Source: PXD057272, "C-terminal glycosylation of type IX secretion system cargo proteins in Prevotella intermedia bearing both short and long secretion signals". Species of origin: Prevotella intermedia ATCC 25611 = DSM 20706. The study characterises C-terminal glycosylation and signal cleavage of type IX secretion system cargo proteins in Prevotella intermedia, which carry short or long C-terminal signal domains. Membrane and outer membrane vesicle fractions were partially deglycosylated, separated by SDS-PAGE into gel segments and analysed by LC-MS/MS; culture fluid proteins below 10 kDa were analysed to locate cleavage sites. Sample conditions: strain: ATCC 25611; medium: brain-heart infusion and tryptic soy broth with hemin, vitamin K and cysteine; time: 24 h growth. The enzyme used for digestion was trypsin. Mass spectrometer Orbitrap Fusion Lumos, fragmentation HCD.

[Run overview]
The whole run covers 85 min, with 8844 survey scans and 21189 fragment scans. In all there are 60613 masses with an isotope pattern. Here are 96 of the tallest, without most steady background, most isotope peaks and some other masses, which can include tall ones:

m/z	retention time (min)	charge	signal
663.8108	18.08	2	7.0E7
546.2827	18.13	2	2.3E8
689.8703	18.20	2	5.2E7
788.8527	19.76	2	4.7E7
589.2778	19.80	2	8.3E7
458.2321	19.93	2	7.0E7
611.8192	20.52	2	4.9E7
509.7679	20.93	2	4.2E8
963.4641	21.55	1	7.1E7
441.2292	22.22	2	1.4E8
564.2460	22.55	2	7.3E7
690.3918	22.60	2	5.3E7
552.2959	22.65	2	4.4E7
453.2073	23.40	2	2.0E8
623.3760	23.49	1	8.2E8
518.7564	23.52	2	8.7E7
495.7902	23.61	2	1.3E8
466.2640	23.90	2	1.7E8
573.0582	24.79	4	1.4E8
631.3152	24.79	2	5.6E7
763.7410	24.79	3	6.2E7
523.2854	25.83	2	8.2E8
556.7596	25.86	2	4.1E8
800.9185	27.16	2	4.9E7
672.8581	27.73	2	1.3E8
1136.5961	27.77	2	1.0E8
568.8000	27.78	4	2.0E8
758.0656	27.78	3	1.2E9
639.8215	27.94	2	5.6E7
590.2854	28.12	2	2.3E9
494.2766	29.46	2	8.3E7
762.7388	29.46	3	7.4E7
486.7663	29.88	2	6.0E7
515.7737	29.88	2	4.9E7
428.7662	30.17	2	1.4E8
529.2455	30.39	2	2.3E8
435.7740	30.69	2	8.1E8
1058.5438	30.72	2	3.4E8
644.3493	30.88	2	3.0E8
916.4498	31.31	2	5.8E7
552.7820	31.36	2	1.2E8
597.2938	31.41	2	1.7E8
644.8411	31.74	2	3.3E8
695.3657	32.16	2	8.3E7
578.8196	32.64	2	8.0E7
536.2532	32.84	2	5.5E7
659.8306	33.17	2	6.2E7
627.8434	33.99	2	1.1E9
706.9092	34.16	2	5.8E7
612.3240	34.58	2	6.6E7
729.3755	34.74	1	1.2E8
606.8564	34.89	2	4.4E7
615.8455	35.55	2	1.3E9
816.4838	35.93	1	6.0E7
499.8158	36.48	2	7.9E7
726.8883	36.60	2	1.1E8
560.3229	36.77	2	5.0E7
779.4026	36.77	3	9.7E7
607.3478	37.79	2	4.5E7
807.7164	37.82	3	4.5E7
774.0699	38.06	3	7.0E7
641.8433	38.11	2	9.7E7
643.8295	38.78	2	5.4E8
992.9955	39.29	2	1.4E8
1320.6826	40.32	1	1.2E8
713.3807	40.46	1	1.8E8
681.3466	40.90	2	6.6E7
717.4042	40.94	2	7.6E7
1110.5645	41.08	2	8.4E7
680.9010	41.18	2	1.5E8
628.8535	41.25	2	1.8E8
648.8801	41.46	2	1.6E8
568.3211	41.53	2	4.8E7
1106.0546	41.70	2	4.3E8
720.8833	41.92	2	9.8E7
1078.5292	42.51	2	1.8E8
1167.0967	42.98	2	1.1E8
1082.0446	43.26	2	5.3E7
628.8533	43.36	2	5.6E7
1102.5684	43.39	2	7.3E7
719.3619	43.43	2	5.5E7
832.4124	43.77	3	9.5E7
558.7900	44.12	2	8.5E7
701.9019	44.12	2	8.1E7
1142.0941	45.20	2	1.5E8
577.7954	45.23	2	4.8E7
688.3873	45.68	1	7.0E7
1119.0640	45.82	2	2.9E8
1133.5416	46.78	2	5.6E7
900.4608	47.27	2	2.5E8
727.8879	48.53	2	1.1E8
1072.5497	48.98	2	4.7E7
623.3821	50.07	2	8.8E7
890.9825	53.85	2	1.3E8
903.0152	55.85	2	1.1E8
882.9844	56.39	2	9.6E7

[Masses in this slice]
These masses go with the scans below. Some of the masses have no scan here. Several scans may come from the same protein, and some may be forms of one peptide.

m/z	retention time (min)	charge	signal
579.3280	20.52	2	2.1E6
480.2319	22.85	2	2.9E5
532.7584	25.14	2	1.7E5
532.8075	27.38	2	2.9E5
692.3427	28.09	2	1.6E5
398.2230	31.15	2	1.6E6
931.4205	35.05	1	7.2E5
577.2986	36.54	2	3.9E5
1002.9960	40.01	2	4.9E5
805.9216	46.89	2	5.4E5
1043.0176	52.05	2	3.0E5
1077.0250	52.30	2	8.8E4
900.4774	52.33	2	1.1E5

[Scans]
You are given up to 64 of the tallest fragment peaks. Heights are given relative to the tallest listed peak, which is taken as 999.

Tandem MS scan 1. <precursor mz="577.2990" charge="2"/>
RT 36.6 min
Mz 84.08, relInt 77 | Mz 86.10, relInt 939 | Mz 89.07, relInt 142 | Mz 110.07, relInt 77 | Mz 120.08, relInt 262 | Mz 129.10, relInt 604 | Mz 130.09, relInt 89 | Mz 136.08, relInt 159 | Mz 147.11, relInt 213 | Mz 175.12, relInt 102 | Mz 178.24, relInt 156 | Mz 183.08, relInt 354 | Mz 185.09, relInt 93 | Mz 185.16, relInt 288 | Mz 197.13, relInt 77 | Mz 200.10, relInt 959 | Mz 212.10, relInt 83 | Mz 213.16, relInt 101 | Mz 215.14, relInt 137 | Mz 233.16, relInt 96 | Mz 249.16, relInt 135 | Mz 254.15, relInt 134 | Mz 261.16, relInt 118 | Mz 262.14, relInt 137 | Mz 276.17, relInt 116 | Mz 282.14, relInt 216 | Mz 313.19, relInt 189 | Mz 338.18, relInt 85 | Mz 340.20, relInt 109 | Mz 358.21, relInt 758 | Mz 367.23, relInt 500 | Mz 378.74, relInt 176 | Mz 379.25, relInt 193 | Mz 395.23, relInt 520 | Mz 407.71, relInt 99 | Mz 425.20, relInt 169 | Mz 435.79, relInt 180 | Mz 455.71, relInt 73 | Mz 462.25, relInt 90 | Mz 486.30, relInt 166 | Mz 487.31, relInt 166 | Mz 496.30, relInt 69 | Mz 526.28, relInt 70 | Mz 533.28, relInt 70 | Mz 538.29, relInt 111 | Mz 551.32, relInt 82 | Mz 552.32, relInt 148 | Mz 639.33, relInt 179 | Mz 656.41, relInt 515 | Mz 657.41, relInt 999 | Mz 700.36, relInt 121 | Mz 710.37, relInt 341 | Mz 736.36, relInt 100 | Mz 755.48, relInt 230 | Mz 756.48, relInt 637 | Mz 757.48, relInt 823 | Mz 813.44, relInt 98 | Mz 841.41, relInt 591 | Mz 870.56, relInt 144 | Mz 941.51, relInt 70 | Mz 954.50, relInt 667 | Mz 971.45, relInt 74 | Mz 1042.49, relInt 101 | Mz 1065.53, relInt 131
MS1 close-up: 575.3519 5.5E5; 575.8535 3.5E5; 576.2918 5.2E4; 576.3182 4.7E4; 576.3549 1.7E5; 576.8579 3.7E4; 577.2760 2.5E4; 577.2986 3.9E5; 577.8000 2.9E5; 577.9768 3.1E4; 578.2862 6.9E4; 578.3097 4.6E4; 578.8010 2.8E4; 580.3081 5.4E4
Top candidate: AQLMATLYDK, probability 0.99
Source protein: Alpha-2-macroglobulin (D2S45_00885, A0A3R8GA29)
What each peak is: 147.11 y1, 262.14 y2, 425.20 y3, 538.29 y4, 639.33 y5, 710.37 y6, 841.41 y7, 954.50 y8, 200.10 b2, 313.19 b3, 129.10 y1-H2O, 130.09 y1-NH3, 1065.53 y9-NH3, 183.08 b2-NH3, 84.08 imm K-NH3, 86.10 imm L/I, 136.08 imm Y

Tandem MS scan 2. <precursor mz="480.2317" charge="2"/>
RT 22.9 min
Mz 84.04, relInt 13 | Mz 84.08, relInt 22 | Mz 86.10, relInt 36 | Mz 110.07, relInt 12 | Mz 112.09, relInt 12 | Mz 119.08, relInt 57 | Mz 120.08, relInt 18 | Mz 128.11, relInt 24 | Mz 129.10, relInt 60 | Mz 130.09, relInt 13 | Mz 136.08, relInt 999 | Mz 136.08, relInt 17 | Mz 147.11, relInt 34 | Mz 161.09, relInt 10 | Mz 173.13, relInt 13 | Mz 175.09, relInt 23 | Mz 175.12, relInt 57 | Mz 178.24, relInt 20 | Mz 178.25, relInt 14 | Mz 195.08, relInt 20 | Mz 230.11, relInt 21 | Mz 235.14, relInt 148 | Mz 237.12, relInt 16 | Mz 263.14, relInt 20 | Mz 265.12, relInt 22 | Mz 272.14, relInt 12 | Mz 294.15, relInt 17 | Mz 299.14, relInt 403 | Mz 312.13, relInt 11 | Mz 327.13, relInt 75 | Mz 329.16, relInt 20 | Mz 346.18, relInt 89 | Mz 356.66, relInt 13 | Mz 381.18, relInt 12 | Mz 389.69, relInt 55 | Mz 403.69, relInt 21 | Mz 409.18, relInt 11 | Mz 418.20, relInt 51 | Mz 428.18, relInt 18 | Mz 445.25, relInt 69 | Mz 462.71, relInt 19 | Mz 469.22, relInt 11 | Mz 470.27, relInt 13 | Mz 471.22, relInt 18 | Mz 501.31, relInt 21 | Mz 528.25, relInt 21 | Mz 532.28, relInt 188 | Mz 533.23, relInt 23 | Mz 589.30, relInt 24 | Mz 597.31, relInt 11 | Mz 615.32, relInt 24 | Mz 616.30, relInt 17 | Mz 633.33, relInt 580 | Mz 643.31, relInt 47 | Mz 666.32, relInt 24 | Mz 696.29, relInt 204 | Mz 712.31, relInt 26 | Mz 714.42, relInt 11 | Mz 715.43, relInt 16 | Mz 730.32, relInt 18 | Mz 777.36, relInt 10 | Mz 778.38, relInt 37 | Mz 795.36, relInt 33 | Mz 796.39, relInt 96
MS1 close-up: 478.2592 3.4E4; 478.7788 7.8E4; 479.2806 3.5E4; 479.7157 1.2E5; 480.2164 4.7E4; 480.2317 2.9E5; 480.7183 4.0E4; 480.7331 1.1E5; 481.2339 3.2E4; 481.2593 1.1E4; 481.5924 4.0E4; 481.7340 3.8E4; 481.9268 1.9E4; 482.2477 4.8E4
Top candidate: YYTSVGNR, probability 0.99
Source protein: Alpha-2-macroglobulin (D2S45_00885, A0A3R8GA29)
What each peak is: 175.12 y1, 346.18 y3, 445.25 y4, 532.28 y5, 633.33 y6, 796.39 y7, 327.13 b2, 428.18 b3, 272.14 y2-NH3, 329.16 y3-NH3, 615.32 y6-H2O, 616.30 y6-NH3, 778.38 y7-H2O, 389.69 y7-H2O(2+), 299.14 a2, 471.22 precursor-H2O(2+), 237.12 int YT-CO, 265.12 int YT, 112.09 imm R-NH3, 136.08 imm Y
Probable second peptide in the scan: YVYDNER (2+), giving 263.14 b2, 418.20 y3, 533.23 y4, 696.29 y5, 795.36 y6

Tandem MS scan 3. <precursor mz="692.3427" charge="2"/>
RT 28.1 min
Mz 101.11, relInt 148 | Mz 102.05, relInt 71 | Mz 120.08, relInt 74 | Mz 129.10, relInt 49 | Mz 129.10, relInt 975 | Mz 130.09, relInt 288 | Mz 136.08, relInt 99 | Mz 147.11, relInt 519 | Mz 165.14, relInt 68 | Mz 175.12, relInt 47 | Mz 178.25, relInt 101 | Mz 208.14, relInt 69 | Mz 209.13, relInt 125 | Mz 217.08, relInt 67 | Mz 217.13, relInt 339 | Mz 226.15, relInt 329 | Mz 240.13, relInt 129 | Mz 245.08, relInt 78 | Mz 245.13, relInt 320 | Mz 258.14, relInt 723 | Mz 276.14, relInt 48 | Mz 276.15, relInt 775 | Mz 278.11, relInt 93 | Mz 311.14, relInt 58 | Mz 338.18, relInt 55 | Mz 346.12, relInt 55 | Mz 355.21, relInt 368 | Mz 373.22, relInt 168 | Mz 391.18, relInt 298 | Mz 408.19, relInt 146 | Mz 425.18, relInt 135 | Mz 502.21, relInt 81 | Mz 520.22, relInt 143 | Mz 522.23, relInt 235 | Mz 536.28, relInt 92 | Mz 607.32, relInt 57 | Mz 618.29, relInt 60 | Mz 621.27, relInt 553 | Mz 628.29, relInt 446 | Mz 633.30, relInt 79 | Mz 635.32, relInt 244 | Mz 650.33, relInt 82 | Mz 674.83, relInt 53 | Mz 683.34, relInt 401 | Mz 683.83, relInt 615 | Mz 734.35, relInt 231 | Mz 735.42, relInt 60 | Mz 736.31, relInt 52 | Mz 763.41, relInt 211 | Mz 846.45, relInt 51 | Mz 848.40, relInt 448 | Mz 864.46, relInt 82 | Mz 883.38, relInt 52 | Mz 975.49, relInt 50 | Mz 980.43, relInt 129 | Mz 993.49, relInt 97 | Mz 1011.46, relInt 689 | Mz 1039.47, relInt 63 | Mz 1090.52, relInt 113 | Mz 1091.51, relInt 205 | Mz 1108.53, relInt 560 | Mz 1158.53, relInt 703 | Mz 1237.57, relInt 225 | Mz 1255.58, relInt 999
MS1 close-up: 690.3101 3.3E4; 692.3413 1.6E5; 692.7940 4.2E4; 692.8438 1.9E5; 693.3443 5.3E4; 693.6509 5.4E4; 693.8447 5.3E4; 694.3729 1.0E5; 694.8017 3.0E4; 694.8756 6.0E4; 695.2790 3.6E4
Top candidate: KPFYNITEDEK, probability 0.99
Source protein: Peptidase M6 (PI172_1392, A0AAD1BKN7)
What each peak is: 147.11 y1, 276.15 y2, 391.18 y3, 520.22 y4, 621.27 y5, 311.14 y5(2+), 734.35 y6, 848.40 y7, 1011.46 y8, 1158.53 y9, 1255.58 y10, 628.29 y10(2+), 226.15 b2, 373.22 b3, 536.28 b4, 650.33 b5, 763.41 b6, 864.46 b7, 993.49 b8, 1108.53 b9, 1237.57 b10, 129.10 y1-H2O, 130.09 y1-NH3, 258.14 y2-H2O, 502.21 y4-H2O, 208.14 b2-H2O, 209.13 b2-NH3, 355.21 b3-H2O, 633.30 b5-NH3, 846.45 b7-H2O, 975.49 b8-H2O, 1090.52 b9-H2O, 1091.51 b9-NH3, 101.11 a1, 735.42 a6, 683.34 precursor-H2O(2+), 683.83 precursor-NH3(2+), 217.08 int ED-CO, 217.13 int PF-CO, 245.08 int ED, 245.13 int PF, 278.11 int YN, 346.12 int TED, 408.19 int PFY, 425.18 int FYN, 522.23 int PFYN, 635.32 int PFYNI, 102.05 imm E, 120.08 imm F, 136.08 imm Y

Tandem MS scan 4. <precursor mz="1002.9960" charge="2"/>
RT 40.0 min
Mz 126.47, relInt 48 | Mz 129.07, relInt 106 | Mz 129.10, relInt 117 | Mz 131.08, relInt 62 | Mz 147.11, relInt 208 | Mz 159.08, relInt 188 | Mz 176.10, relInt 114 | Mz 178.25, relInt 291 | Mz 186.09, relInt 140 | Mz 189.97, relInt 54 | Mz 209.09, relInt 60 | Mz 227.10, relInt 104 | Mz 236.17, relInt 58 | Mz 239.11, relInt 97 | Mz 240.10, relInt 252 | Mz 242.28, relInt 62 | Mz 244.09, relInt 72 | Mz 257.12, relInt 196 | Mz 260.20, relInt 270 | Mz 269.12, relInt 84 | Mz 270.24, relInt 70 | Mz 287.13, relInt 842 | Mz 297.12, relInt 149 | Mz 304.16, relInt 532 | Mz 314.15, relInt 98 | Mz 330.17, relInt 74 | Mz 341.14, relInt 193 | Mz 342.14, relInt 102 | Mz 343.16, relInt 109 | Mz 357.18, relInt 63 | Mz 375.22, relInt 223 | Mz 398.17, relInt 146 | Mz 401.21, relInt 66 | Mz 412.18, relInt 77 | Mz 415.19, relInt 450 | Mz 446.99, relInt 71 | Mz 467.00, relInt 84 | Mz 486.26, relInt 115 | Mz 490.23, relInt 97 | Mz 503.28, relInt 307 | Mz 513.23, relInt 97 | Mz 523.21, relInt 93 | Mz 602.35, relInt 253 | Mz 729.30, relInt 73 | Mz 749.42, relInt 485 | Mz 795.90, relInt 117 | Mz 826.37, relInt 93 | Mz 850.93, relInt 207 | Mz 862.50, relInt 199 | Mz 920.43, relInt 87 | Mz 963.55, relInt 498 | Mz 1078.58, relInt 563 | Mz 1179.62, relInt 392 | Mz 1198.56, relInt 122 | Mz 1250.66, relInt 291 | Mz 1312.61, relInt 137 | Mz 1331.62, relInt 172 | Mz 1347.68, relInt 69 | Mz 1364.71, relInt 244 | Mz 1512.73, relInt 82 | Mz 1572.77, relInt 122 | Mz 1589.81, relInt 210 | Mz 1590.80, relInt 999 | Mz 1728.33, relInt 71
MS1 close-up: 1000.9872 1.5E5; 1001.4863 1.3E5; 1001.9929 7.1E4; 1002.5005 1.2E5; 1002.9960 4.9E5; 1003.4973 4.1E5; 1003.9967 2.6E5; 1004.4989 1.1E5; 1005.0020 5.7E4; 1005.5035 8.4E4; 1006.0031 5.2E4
Top candidate: TGQQPENATN(+0.98)TIFVQDIK, probability 0.99
Source protein: a variant or close relative of Peptidase (CTM50_07805, A0A246EVP6)
What each peak is: 147.11 y1, 260.20 y2, 375.22 y3, 503.28 y4, 602.35 y5, 749.42 y6, 862.50 y7, 963.55 y8, 1078.58 y9, 1179.62 y10, 1250.66 y11, 1364.71 y12, 1590.80 y14, 795.90 y14(2+), 159.08 b2, 287.13 b3, 415.19 b4, 826.37 b8, 129.10 y1-H2O, 486.26 y4-NH3, 1347.68 y12-NH3, 850.93 y15-H2O(2+), 269.12 b3-H2O, 398.17 b4-NH3, 131.08 a2, 186.09 int GQ, 209.09 int PE-H2O, 227.10 int PE, 244.09 int EN, 257.12 int QQ, 314.15 int GQQ, 330.17 int N(+0.98)TI, 341.14 int PEN, 343.16 int VQD, 357.18 int QDI, 412.18 int PENA, 490.23 int FVQD, 513.23 int PENAT

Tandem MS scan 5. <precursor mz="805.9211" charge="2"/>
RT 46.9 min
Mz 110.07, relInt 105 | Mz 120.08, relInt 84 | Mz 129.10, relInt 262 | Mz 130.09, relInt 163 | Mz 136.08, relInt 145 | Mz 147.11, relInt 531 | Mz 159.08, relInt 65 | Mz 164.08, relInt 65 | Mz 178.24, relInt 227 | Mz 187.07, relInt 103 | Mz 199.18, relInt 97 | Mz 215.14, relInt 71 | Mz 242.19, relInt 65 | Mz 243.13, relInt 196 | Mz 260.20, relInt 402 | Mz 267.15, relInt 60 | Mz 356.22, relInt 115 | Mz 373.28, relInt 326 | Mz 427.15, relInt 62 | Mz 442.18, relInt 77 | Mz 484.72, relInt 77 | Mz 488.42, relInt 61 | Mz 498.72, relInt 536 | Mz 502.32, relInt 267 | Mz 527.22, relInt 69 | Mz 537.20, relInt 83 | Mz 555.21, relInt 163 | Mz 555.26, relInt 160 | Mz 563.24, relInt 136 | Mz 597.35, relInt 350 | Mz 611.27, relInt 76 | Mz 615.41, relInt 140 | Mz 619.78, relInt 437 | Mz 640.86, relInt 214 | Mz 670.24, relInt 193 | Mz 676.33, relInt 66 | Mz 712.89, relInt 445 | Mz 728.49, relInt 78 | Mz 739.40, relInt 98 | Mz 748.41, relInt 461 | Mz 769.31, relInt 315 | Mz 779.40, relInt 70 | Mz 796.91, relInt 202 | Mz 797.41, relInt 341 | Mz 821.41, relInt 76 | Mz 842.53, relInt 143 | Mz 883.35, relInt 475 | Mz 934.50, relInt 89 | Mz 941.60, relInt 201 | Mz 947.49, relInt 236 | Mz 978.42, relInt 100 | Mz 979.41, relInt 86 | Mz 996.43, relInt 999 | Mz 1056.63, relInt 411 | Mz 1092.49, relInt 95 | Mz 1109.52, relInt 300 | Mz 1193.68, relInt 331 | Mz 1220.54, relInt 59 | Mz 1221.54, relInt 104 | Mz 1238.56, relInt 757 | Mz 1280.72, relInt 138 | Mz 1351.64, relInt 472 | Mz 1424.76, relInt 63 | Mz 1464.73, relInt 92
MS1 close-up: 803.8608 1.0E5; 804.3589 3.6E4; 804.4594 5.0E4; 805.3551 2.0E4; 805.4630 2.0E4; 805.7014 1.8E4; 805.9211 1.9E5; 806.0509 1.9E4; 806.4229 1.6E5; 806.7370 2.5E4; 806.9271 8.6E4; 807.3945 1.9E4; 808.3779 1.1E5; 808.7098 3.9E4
Top candidate: DAGSSHDVNIIELIK, probability 0.99
Source protein: Peptidase M6 (PI172_1392, A0AAD1BKN7)
What each peak is: 147.11 y1, 260.20 y2, 373.28 y3, 502.32 y4, 615.41 y5, 728.49 y6, 842.53 y7, 941.60 y8, 1056.63 y9, 1193.68 y10, 597.35 y10(2+), 1280.72 y11, 640.86 y11(2+), 1424.76 y13, 712.89 y13(2+), 748.41 y14(2+), 187.07 b2, 555.21 b6, 670.24 b7, 769.31 b8, 883.35 b9, 442.18 b9(2+), 996.43 b10, 498.72 b10(2+), 1109.52 b11, 555.26 b11(2+), 1238.56 b12, 619.78 b12(2+), 1351.64 b13, 676.33 b13(2+), 1464.73 b14, 129.10 y1-H2O, 130.09 y1-NH3, 242.19 y2-H2O, 739.40 y14-H2O(2+), 537.20 b6-H2O, 978.42 b10-H2O, 979.41 b10-NH3, 1092.49 b11-NH3, 1220.54 b12-H2O, 1221.54 b12-NH3, 611.27 b12-NH3(2+), 159.08 a2, 527.22 a6, 796.91 precursor-H2O(2+), 797.41 precursor-NH3(2+), 215.14 int IE-CO, 243.13 int IE, 356.22 int IIE, 427.15 int SSHD, 110.07 imm H

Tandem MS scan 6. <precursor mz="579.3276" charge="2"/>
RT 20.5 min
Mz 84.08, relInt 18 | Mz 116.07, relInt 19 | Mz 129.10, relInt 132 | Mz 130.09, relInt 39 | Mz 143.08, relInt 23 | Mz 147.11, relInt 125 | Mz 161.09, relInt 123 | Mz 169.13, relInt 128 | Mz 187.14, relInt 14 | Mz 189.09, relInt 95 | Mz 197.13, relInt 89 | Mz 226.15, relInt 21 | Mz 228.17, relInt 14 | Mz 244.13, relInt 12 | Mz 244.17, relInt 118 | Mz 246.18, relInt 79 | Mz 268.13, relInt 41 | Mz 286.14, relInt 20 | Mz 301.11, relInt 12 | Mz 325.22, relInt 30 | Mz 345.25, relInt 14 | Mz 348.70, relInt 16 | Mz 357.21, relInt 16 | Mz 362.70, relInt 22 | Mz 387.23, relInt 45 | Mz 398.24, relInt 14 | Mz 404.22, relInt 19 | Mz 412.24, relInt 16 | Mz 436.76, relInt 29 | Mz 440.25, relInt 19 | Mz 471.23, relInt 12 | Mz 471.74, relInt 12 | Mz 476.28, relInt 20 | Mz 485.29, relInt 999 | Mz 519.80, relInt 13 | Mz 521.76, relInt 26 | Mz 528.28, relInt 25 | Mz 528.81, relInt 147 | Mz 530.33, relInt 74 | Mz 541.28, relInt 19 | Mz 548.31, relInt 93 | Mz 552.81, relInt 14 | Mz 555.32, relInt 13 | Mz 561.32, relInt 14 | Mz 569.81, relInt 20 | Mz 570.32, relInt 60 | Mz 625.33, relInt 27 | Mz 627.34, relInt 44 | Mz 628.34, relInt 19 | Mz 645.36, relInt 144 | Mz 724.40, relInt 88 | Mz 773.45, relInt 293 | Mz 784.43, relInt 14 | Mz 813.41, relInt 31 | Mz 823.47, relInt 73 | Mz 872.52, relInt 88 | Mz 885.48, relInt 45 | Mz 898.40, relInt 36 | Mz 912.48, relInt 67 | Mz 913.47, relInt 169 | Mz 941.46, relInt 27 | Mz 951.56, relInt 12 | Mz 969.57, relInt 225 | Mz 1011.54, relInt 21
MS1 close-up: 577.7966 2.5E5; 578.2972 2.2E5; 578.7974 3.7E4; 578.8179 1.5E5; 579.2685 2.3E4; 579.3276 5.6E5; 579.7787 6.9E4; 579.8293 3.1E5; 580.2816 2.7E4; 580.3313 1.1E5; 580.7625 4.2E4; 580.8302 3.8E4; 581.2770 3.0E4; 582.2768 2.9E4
Top candidate: TSPVKDGQVVK, probability 0.99
Source protein: Peptidase M6 (PI172_1392, A0AAD1BKN7)
What each peak is: 147.11 y1, 246.18 y2, 345.25 y3, 530.33 y5, 645.36 y6, 773.45 y7, 387.23 y7(2+), 872.52 y8, 436.76 y8(2+), 969.57 y9, 485.29 y9(2+), 528.81 y10(2+), 189.09 b2, 286.14 b3, 813.41 b8, 912.48 b9, 1011.54 b10, 129.10 y1-H2O, 130.09 y1-NH3, 228.17 y2-H2O, 627.34 y6-H2O, 951.56 y9-H2O, 476.28 y9-H2O(2+), 519.80 y10-H2O(2+), 268.13 b3-H2O, 161.09 a2, 570.32 precursor-H2O(2+), 169.13 int PV-CO, 197.13 int PV, 244.13 int KD, 301.11 int DGQ, 325.22 int PVK, 440.25 int PVKD, 625.33 int PVKDGQ, 84.08 imm K-NH3

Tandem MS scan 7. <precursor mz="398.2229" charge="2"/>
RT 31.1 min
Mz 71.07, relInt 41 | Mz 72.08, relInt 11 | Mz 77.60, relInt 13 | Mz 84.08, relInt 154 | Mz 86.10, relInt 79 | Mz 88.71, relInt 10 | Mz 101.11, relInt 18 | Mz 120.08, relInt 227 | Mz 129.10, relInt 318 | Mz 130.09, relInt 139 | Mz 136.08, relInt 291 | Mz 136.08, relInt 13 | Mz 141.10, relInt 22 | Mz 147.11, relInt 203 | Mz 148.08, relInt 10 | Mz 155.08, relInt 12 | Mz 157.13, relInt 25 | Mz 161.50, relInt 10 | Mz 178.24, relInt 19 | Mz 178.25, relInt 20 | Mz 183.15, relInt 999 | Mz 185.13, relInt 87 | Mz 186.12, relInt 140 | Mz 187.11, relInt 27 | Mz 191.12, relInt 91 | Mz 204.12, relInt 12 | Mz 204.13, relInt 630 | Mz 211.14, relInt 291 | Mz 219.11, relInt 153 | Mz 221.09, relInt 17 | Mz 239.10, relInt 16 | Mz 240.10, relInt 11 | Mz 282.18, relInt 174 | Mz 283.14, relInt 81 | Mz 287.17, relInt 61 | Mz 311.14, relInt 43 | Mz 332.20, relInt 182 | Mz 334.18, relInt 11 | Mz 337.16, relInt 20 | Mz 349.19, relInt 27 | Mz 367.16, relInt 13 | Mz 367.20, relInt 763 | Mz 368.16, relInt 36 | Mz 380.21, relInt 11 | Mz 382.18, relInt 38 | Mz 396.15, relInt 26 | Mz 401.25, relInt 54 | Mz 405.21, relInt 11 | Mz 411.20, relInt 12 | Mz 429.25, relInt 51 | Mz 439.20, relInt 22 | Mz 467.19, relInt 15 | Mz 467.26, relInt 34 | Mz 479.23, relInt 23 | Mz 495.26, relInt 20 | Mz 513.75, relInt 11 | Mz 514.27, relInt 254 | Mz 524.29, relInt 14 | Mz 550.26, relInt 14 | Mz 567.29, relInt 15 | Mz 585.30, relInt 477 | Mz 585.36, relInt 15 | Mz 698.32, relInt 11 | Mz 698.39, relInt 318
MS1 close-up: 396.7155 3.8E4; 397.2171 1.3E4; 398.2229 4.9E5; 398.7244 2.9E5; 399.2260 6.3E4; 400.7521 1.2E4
Top candidate: PLAFYGK, probability 0.99
Source protein: Peptidase M6 (PI172_1392, A0AAD1BKN7)
What each peak is: 147.11 y1, 204.13 y2, 367.20 y3, 514.27 y4, 585.30 y5, 698.39 y6, 211.14 b2, 282.18 b3, 429.25 b4, 129.10 y1-H2O, 130.09 y1-NH3, 186.12 y2-H2O, 187.11 y2-NH3, 349.19 y3-H2O, 183.15 a2, 401.25 a4, 157.13 int LA-CO, 185.13 int LA, 191.12 int AF-CO, 219.11 int AF, 221.09 int YG, 283.14 int FY-CO, 311.14 int FY, 332.20 int LAF, 368.16 int FYG, 382.18 int AFY, 439.20 int AFYG, 495.26 int LAFY, 84.08 imm K-NH3, 86.10 imm L/I, 101.11 imm K, 120.08 imm F, 136.08 imm Y

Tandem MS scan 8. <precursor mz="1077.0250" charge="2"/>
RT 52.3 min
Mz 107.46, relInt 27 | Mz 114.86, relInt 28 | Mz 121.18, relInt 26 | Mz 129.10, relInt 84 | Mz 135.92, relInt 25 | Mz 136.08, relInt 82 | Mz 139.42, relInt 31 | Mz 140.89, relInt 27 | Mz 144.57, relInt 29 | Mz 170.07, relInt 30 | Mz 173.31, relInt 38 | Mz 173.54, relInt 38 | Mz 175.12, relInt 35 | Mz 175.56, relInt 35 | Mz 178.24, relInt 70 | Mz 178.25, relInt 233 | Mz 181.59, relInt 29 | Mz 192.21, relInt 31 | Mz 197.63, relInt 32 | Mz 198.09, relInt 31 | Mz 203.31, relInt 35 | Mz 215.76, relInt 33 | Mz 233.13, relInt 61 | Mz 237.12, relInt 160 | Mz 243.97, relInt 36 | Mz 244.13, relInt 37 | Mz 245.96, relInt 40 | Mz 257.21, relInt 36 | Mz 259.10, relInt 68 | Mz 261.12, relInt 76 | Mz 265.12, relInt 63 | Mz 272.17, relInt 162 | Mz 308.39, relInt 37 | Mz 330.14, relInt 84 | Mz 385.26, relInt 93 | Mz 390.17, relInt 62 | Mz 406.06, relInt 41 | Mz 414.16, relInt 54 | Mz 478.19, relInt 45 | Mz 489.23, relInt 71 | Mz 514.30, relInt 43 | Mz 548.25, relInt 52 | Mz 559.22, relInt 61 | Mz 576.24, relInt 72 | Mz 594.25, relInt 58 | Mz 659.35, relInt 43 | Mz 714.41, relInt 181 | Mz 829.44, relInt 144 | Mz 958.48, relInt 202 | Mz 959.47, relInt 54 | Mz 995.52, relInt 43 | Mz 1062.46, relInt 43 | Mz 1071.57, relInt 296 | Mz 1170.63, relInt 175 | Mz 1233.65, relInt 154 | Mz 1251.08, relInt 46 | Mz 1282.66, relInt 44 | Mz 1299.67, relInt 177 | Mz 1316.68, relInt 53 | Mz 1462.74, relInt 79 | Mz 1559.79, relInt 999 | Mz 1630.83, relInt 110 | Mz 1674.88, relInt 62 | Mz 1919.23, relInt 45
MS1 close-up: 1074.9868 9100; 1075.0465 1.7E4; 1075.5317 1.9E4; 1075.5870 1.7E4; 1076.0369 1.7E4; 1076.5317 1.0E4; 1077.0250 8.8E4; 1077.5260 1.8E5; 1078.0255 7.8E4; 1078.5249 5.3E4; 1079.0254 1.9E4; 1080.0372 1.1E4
Top candidate: TYSGNAPYEVIEDSLELPR, probability 0.99
Source protein: Alpha-2-macroglobulin (D2S45_00885, A0A3R8GA29)
What each peak is: 175.12 y1, 272.17 y2, 385.26 y3, 514.30 y4, 714.41 y6, 829.44 y7, 958.48 y8, 1071.57 y9, 1170.63 y10, 1299.67 y11, 1462.74 y12, 1559.79 y13, 1630.83 y14, 265.12 b2, 594.25 b6, 1282.66 y11-NH3, 576.24 b6-H2O, 237.12 a2, 233.13 int PY-CO, 259.10 int SGN, 261.12 int PY, 330.14 int SGNA, 390.17 int PYE, 489.23 int PYEV, 136.08 imm Y

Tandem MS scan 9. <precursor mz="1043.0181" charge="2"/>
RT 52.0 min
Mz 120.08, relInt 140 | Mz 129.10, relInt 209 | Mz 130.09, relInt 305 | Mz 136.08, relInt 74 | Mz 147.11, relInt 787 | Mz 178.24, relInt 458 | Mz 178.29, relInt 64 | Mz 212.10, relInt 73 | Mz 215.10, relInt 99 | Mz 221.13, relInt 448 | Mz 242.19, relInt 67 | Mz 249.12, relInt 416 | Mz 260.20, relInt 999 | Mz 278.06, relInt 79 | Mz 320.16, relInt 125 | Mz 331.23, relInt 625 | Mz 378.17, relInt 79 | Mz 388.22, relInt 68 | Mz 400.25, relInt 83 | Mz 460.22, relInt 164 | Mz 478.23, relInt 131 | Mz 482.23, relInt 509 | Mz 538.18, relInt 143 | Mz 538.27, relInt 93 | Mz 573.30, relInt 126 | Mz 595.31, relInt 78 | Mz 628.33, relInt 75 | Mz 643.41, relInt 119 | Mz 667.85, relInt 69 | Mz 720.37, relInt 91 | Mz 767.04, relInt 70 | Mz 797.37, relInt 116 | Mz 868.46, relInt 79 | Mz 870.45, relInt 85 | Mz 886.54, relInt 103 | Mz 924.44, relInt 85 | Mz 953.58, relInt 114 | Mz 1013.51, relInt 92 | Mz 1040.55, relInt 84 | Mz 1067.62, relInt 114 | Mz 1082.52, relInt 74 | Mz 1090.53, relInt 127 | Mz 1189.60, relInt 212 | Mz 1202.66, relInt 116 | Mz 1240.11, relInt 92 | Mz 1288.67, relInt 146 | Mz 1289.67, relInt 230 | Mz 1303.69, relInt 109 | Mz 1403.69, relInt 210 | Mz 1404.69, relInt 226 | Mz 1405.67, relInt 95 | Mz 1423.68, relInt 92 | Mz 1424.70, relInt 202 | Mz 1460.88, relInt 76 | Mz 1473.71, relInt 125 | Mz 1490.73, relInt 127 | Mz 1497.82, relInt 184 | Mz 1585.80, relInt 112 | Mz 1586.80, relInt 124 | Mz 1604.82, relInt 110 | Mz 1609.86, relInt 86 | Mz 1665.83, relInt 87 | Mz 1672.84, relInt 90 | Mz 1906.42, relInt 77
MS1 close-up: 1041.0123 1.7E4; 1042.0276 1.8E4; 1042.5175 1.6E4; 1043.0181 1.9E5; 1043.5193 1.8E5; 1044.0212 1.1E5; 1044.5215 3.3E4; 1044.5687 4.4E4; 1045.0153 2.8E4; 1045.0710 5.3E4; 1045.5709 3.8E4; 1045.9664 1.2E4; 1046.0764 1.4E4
Top candidate: FDEGYVATGC(+57.02)VATAAAQILK, probability 0.90
Source protein: a variant or close relative of Peptidase (CTM50_07805, A0A246EVP6)
What each peak is: 147.11 y1, 260.20 y2, 643.41 y6, 886.54 y9, 1202.66 y12, 1303.69 y13, 129.10 y1-H2O, 130.09 y1-NH3, 242.19 y2-H2O, 320.16 int GYV, 120.08 imm F, 136.08 imm Y

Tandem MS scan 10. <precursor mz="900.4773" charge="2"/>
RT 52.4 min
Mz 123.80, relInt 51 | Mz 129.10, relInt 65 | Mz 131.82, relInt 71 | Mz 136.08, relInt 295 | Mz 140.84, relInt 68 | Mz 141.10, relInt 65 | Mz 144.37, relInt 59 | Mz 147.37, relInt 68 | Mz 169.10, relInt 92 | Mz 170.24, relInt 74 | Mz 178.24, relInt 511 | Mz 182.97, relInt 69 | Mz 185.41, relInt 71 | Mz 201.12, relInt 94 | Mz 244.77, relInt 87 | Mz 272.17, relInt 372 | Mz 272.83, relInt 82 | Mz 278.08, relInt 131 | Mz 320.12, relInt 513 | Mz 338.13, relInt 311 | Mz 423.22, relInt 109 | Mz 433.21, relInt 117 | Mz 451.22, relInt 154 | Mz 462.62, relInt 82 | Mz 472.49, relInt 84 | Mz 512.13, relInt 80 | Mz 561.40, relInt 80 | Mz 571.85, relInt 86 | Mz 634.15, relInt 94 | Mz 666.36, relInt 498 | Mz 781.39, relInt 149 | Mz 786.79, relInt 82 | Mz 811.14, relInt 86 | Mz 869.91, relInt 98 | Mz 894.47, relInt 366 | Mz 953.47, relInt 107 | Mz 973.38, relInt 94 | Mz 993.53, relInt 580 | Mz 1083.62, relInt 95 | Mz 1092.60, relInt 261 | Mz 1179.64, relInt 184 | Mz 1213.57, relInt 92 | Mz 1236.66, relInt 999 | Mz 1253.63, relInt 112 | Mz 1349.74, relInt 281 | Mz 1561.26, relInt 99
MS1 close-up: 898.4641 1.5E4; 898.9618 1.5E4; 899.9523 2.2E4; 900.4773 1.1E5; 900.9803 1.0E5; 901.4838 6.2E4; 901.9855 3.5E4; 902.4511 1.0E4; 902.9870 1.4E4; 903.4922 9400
Top candidate: SSYLLGSVVIDGYTIGR, probability 0.99
Source protein: Peptidase M6 (PI172_1392, A0AAD1BKN7)
What each peak is: 666.36 y6, 781.39 y7, 894.47 y8, 993.53 y9, 1092.60 y10, 1179.64 y11, 1236.66 y12, 1349.74 y13, 338.13 b3, 451.22 b4, 320.12 b3-H2O, 433.21 b4-H2O, 423.22 a4, 136.08 imm Y

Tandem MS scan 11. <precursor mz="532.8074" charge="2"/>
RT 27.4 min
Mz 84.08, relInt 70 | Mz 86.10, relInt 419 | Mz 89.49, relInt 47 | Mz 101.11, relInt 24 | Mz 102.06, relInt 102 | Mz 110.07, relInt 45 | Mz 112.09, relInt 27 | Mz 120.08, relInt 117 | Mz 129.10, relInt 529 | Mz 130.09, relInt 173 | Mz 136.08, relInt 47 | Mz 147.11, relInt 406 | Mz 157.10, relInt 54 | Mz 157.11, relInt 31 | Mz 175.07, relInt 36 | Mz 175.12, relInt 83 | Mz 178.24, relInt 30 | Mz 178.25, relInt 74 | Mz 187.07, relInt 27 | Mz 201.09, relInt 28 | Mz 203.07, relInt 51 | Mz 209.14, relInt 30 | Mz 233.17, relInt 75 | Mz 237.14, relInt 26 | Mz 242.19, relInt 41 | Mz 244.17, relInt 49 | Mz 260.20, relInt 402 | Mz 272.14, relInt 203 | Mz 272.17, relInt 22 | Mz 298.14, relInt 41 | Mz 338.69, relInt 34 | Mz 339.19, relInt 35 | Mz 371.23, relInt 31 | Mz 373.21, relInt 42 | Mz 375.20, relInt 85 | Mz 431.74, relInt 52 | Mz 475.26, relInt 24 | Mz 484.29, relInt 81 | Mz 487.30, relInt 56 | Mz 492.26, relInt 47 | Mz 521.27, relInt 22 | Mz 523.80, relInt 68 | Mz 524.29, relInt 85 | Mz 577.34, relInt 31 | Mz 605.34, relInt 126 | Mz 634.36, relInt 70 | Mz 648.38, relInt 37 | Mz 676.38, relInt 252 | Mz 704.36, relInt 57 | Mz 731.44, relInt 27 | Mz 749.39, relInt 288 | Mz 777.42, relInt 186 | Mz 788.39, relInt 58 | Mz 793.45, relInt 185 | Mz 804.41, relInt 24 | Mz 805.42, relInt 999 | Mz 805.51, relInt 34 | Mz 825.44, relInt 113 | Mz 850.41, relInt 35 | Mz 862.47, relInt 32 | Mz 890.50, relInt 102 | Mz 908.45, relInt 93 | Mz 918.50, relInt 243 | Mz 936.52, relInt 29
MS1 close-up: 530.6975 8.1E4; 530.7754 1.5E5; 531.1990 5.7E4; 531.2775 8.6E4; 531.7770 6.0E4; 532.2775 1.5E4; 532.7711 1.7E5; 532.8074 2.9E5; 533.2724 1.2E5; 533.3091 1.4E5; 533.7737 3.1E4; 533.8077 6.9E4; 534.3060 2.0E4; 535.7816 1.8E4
Top candidate: RTAYLAELK, probability 0.80
Source protein: Uncharacterized protein (CLI71_03975, A0A2A6EHK9), if the peptide is right
What each peak is: 147.11 y1, 260.20 y2, 492.26 b4, 605.34 b5, 676.38 b6, 338.69 b6(2+), 805.42 b7, 918.50 b8, 129.10 y1-H2O, 130.09 y1-NH3, 242.19 y2-H2O, 371.23 y3-H2O, 890.50 y8-H2O, 788.39 b7-NH3, 577.34 a5, 648.38 a6, 777.42 a7, 523.80 precursor-H2O(2+), 524.29 precursor-NH3(2+), 201.09 int AE, 84.08 imm K-NH3, 86.10 imm L/I, 101.11 imm K, 102.06 imm E, 112.09 imm R-NH3, 136.08 imm Y

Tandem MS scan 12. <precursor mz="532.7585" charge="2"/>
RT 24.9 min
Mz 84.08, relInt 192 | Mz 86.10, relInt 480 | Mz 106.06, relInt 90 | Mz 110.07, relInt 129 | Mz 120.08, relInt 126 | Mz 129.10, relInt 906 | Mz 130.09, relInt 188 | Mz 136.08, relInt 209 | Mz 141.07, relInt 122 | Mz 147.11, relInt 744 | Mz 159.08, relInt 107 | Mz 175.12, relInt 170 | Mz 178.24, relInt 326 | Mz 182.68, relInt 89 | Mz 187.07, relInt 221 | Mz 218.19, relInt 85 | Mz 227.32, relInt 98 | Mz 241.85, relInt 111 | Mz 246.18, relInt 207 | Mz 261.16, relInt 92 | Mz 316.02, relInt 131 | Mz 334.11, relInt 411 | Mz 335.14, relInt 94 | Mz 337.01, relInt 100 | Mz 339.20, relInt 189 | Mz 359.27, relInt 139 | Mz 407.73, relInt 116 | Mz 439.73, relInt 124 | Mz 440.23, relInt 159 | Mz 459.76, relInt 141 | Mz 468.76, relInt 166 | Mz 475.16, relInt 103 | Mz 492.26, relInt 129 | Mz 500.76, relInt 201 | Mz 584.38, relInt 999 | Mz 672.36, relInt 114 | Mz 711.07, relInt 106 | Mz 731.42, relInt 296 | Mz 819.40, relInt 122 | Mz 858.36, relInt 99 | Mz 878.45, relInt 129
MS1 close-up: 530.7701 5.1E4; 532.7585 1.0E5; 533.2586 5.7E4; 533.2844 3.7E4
Top candidate: ADM(+15.99)M(+15.99)PQLVK, probability 0.99
Source protein: LemA family protein (CLI71_07215, A0A0H5B5F3)
What each peak is: 147.11 y1, 246.18 y2, 359.27 y3, 584.38 y5, 731.42 y6, 878.45 y7, 439.73 y7(2+), 187.07 b2, 334.11 b3, 129.10 y1-H2O, 130.09 y1-NH3, 407.73 y7-CH4SO(2+), 159.08 a2, 500.76 precursor-CH4SO(2+), 339.20 int PQL, 84.08 imm K-NH3, 86.10 imm L/I

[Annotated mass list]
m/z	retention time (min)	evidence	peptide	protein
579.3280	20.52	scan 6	TSPVKDGQVVK	Peptidase M6 (A0AAD1BKN7)
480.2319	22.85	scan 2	YYTSVGNR	Alpha-2-macroglobulin (A0A3R8GA29)
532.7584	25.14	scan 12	ADM(+15.99)M(+15.99)PQLVK	LemA family protein (A0A0H5B5F3)
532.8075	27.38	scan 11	RTAYLAELK (uncertain)	Uncharacterized protein (A0A2A6EHK9), if the peptide is right
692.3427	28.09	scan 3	KPFYNITEDEK	Peptidase M6 (A0AAD1BKN7)
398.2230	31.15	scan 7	PLAFYGK	Peptidase M6 (A0AAD1BKN7)
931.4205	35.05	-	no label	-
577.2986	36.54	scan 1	AQLMATLYDK	Alpha-2-macroglobulin (A0A3R8GA29)
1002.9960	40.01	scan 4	TGQQPENATN(+0.98)TIFVQDIK	a variant or close relative of Peptidase (A0A246EVP6)
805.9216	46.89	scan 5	DAGSSHDVNIIELIK	Peptidase M6 (A0AAD1BKN7)
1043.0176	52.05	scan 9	FDEGYVATGC(+57.02)VATAAAQILK	a variant or close relative of Peptidase (A0A246EVP6)
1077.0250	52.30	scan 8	TYSGNAPYEVIEDSLELPR	Alpha-2-macroglobulin (A0A3R8GA29)
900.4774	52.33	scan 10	SSYLLGSVVIDGYTIGR	Peptidase M6 (A0AAD1BKN7)

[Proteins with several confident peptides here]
- Scans 1, 2 and 8: 3 peptides of Alpha-2-macroglobulin (D2S45_00885, A0A3R8GA29). These scans cover residues 180-187, 343-361 and 947-956 of its 1878 residues.
- Scans 3, 5, 6, 7 and 10: 5 peptides of Peptidase M6 (PI172_1392, A0AAD1BKN7). These scans cover residues 210-231, 280-296, 308-318 and 518-528 of its 588 residues.
- Scans 4 and 9: 2 peptides of Peptidase (CTM50_07805, A0A246EVP6) or of its close relatives.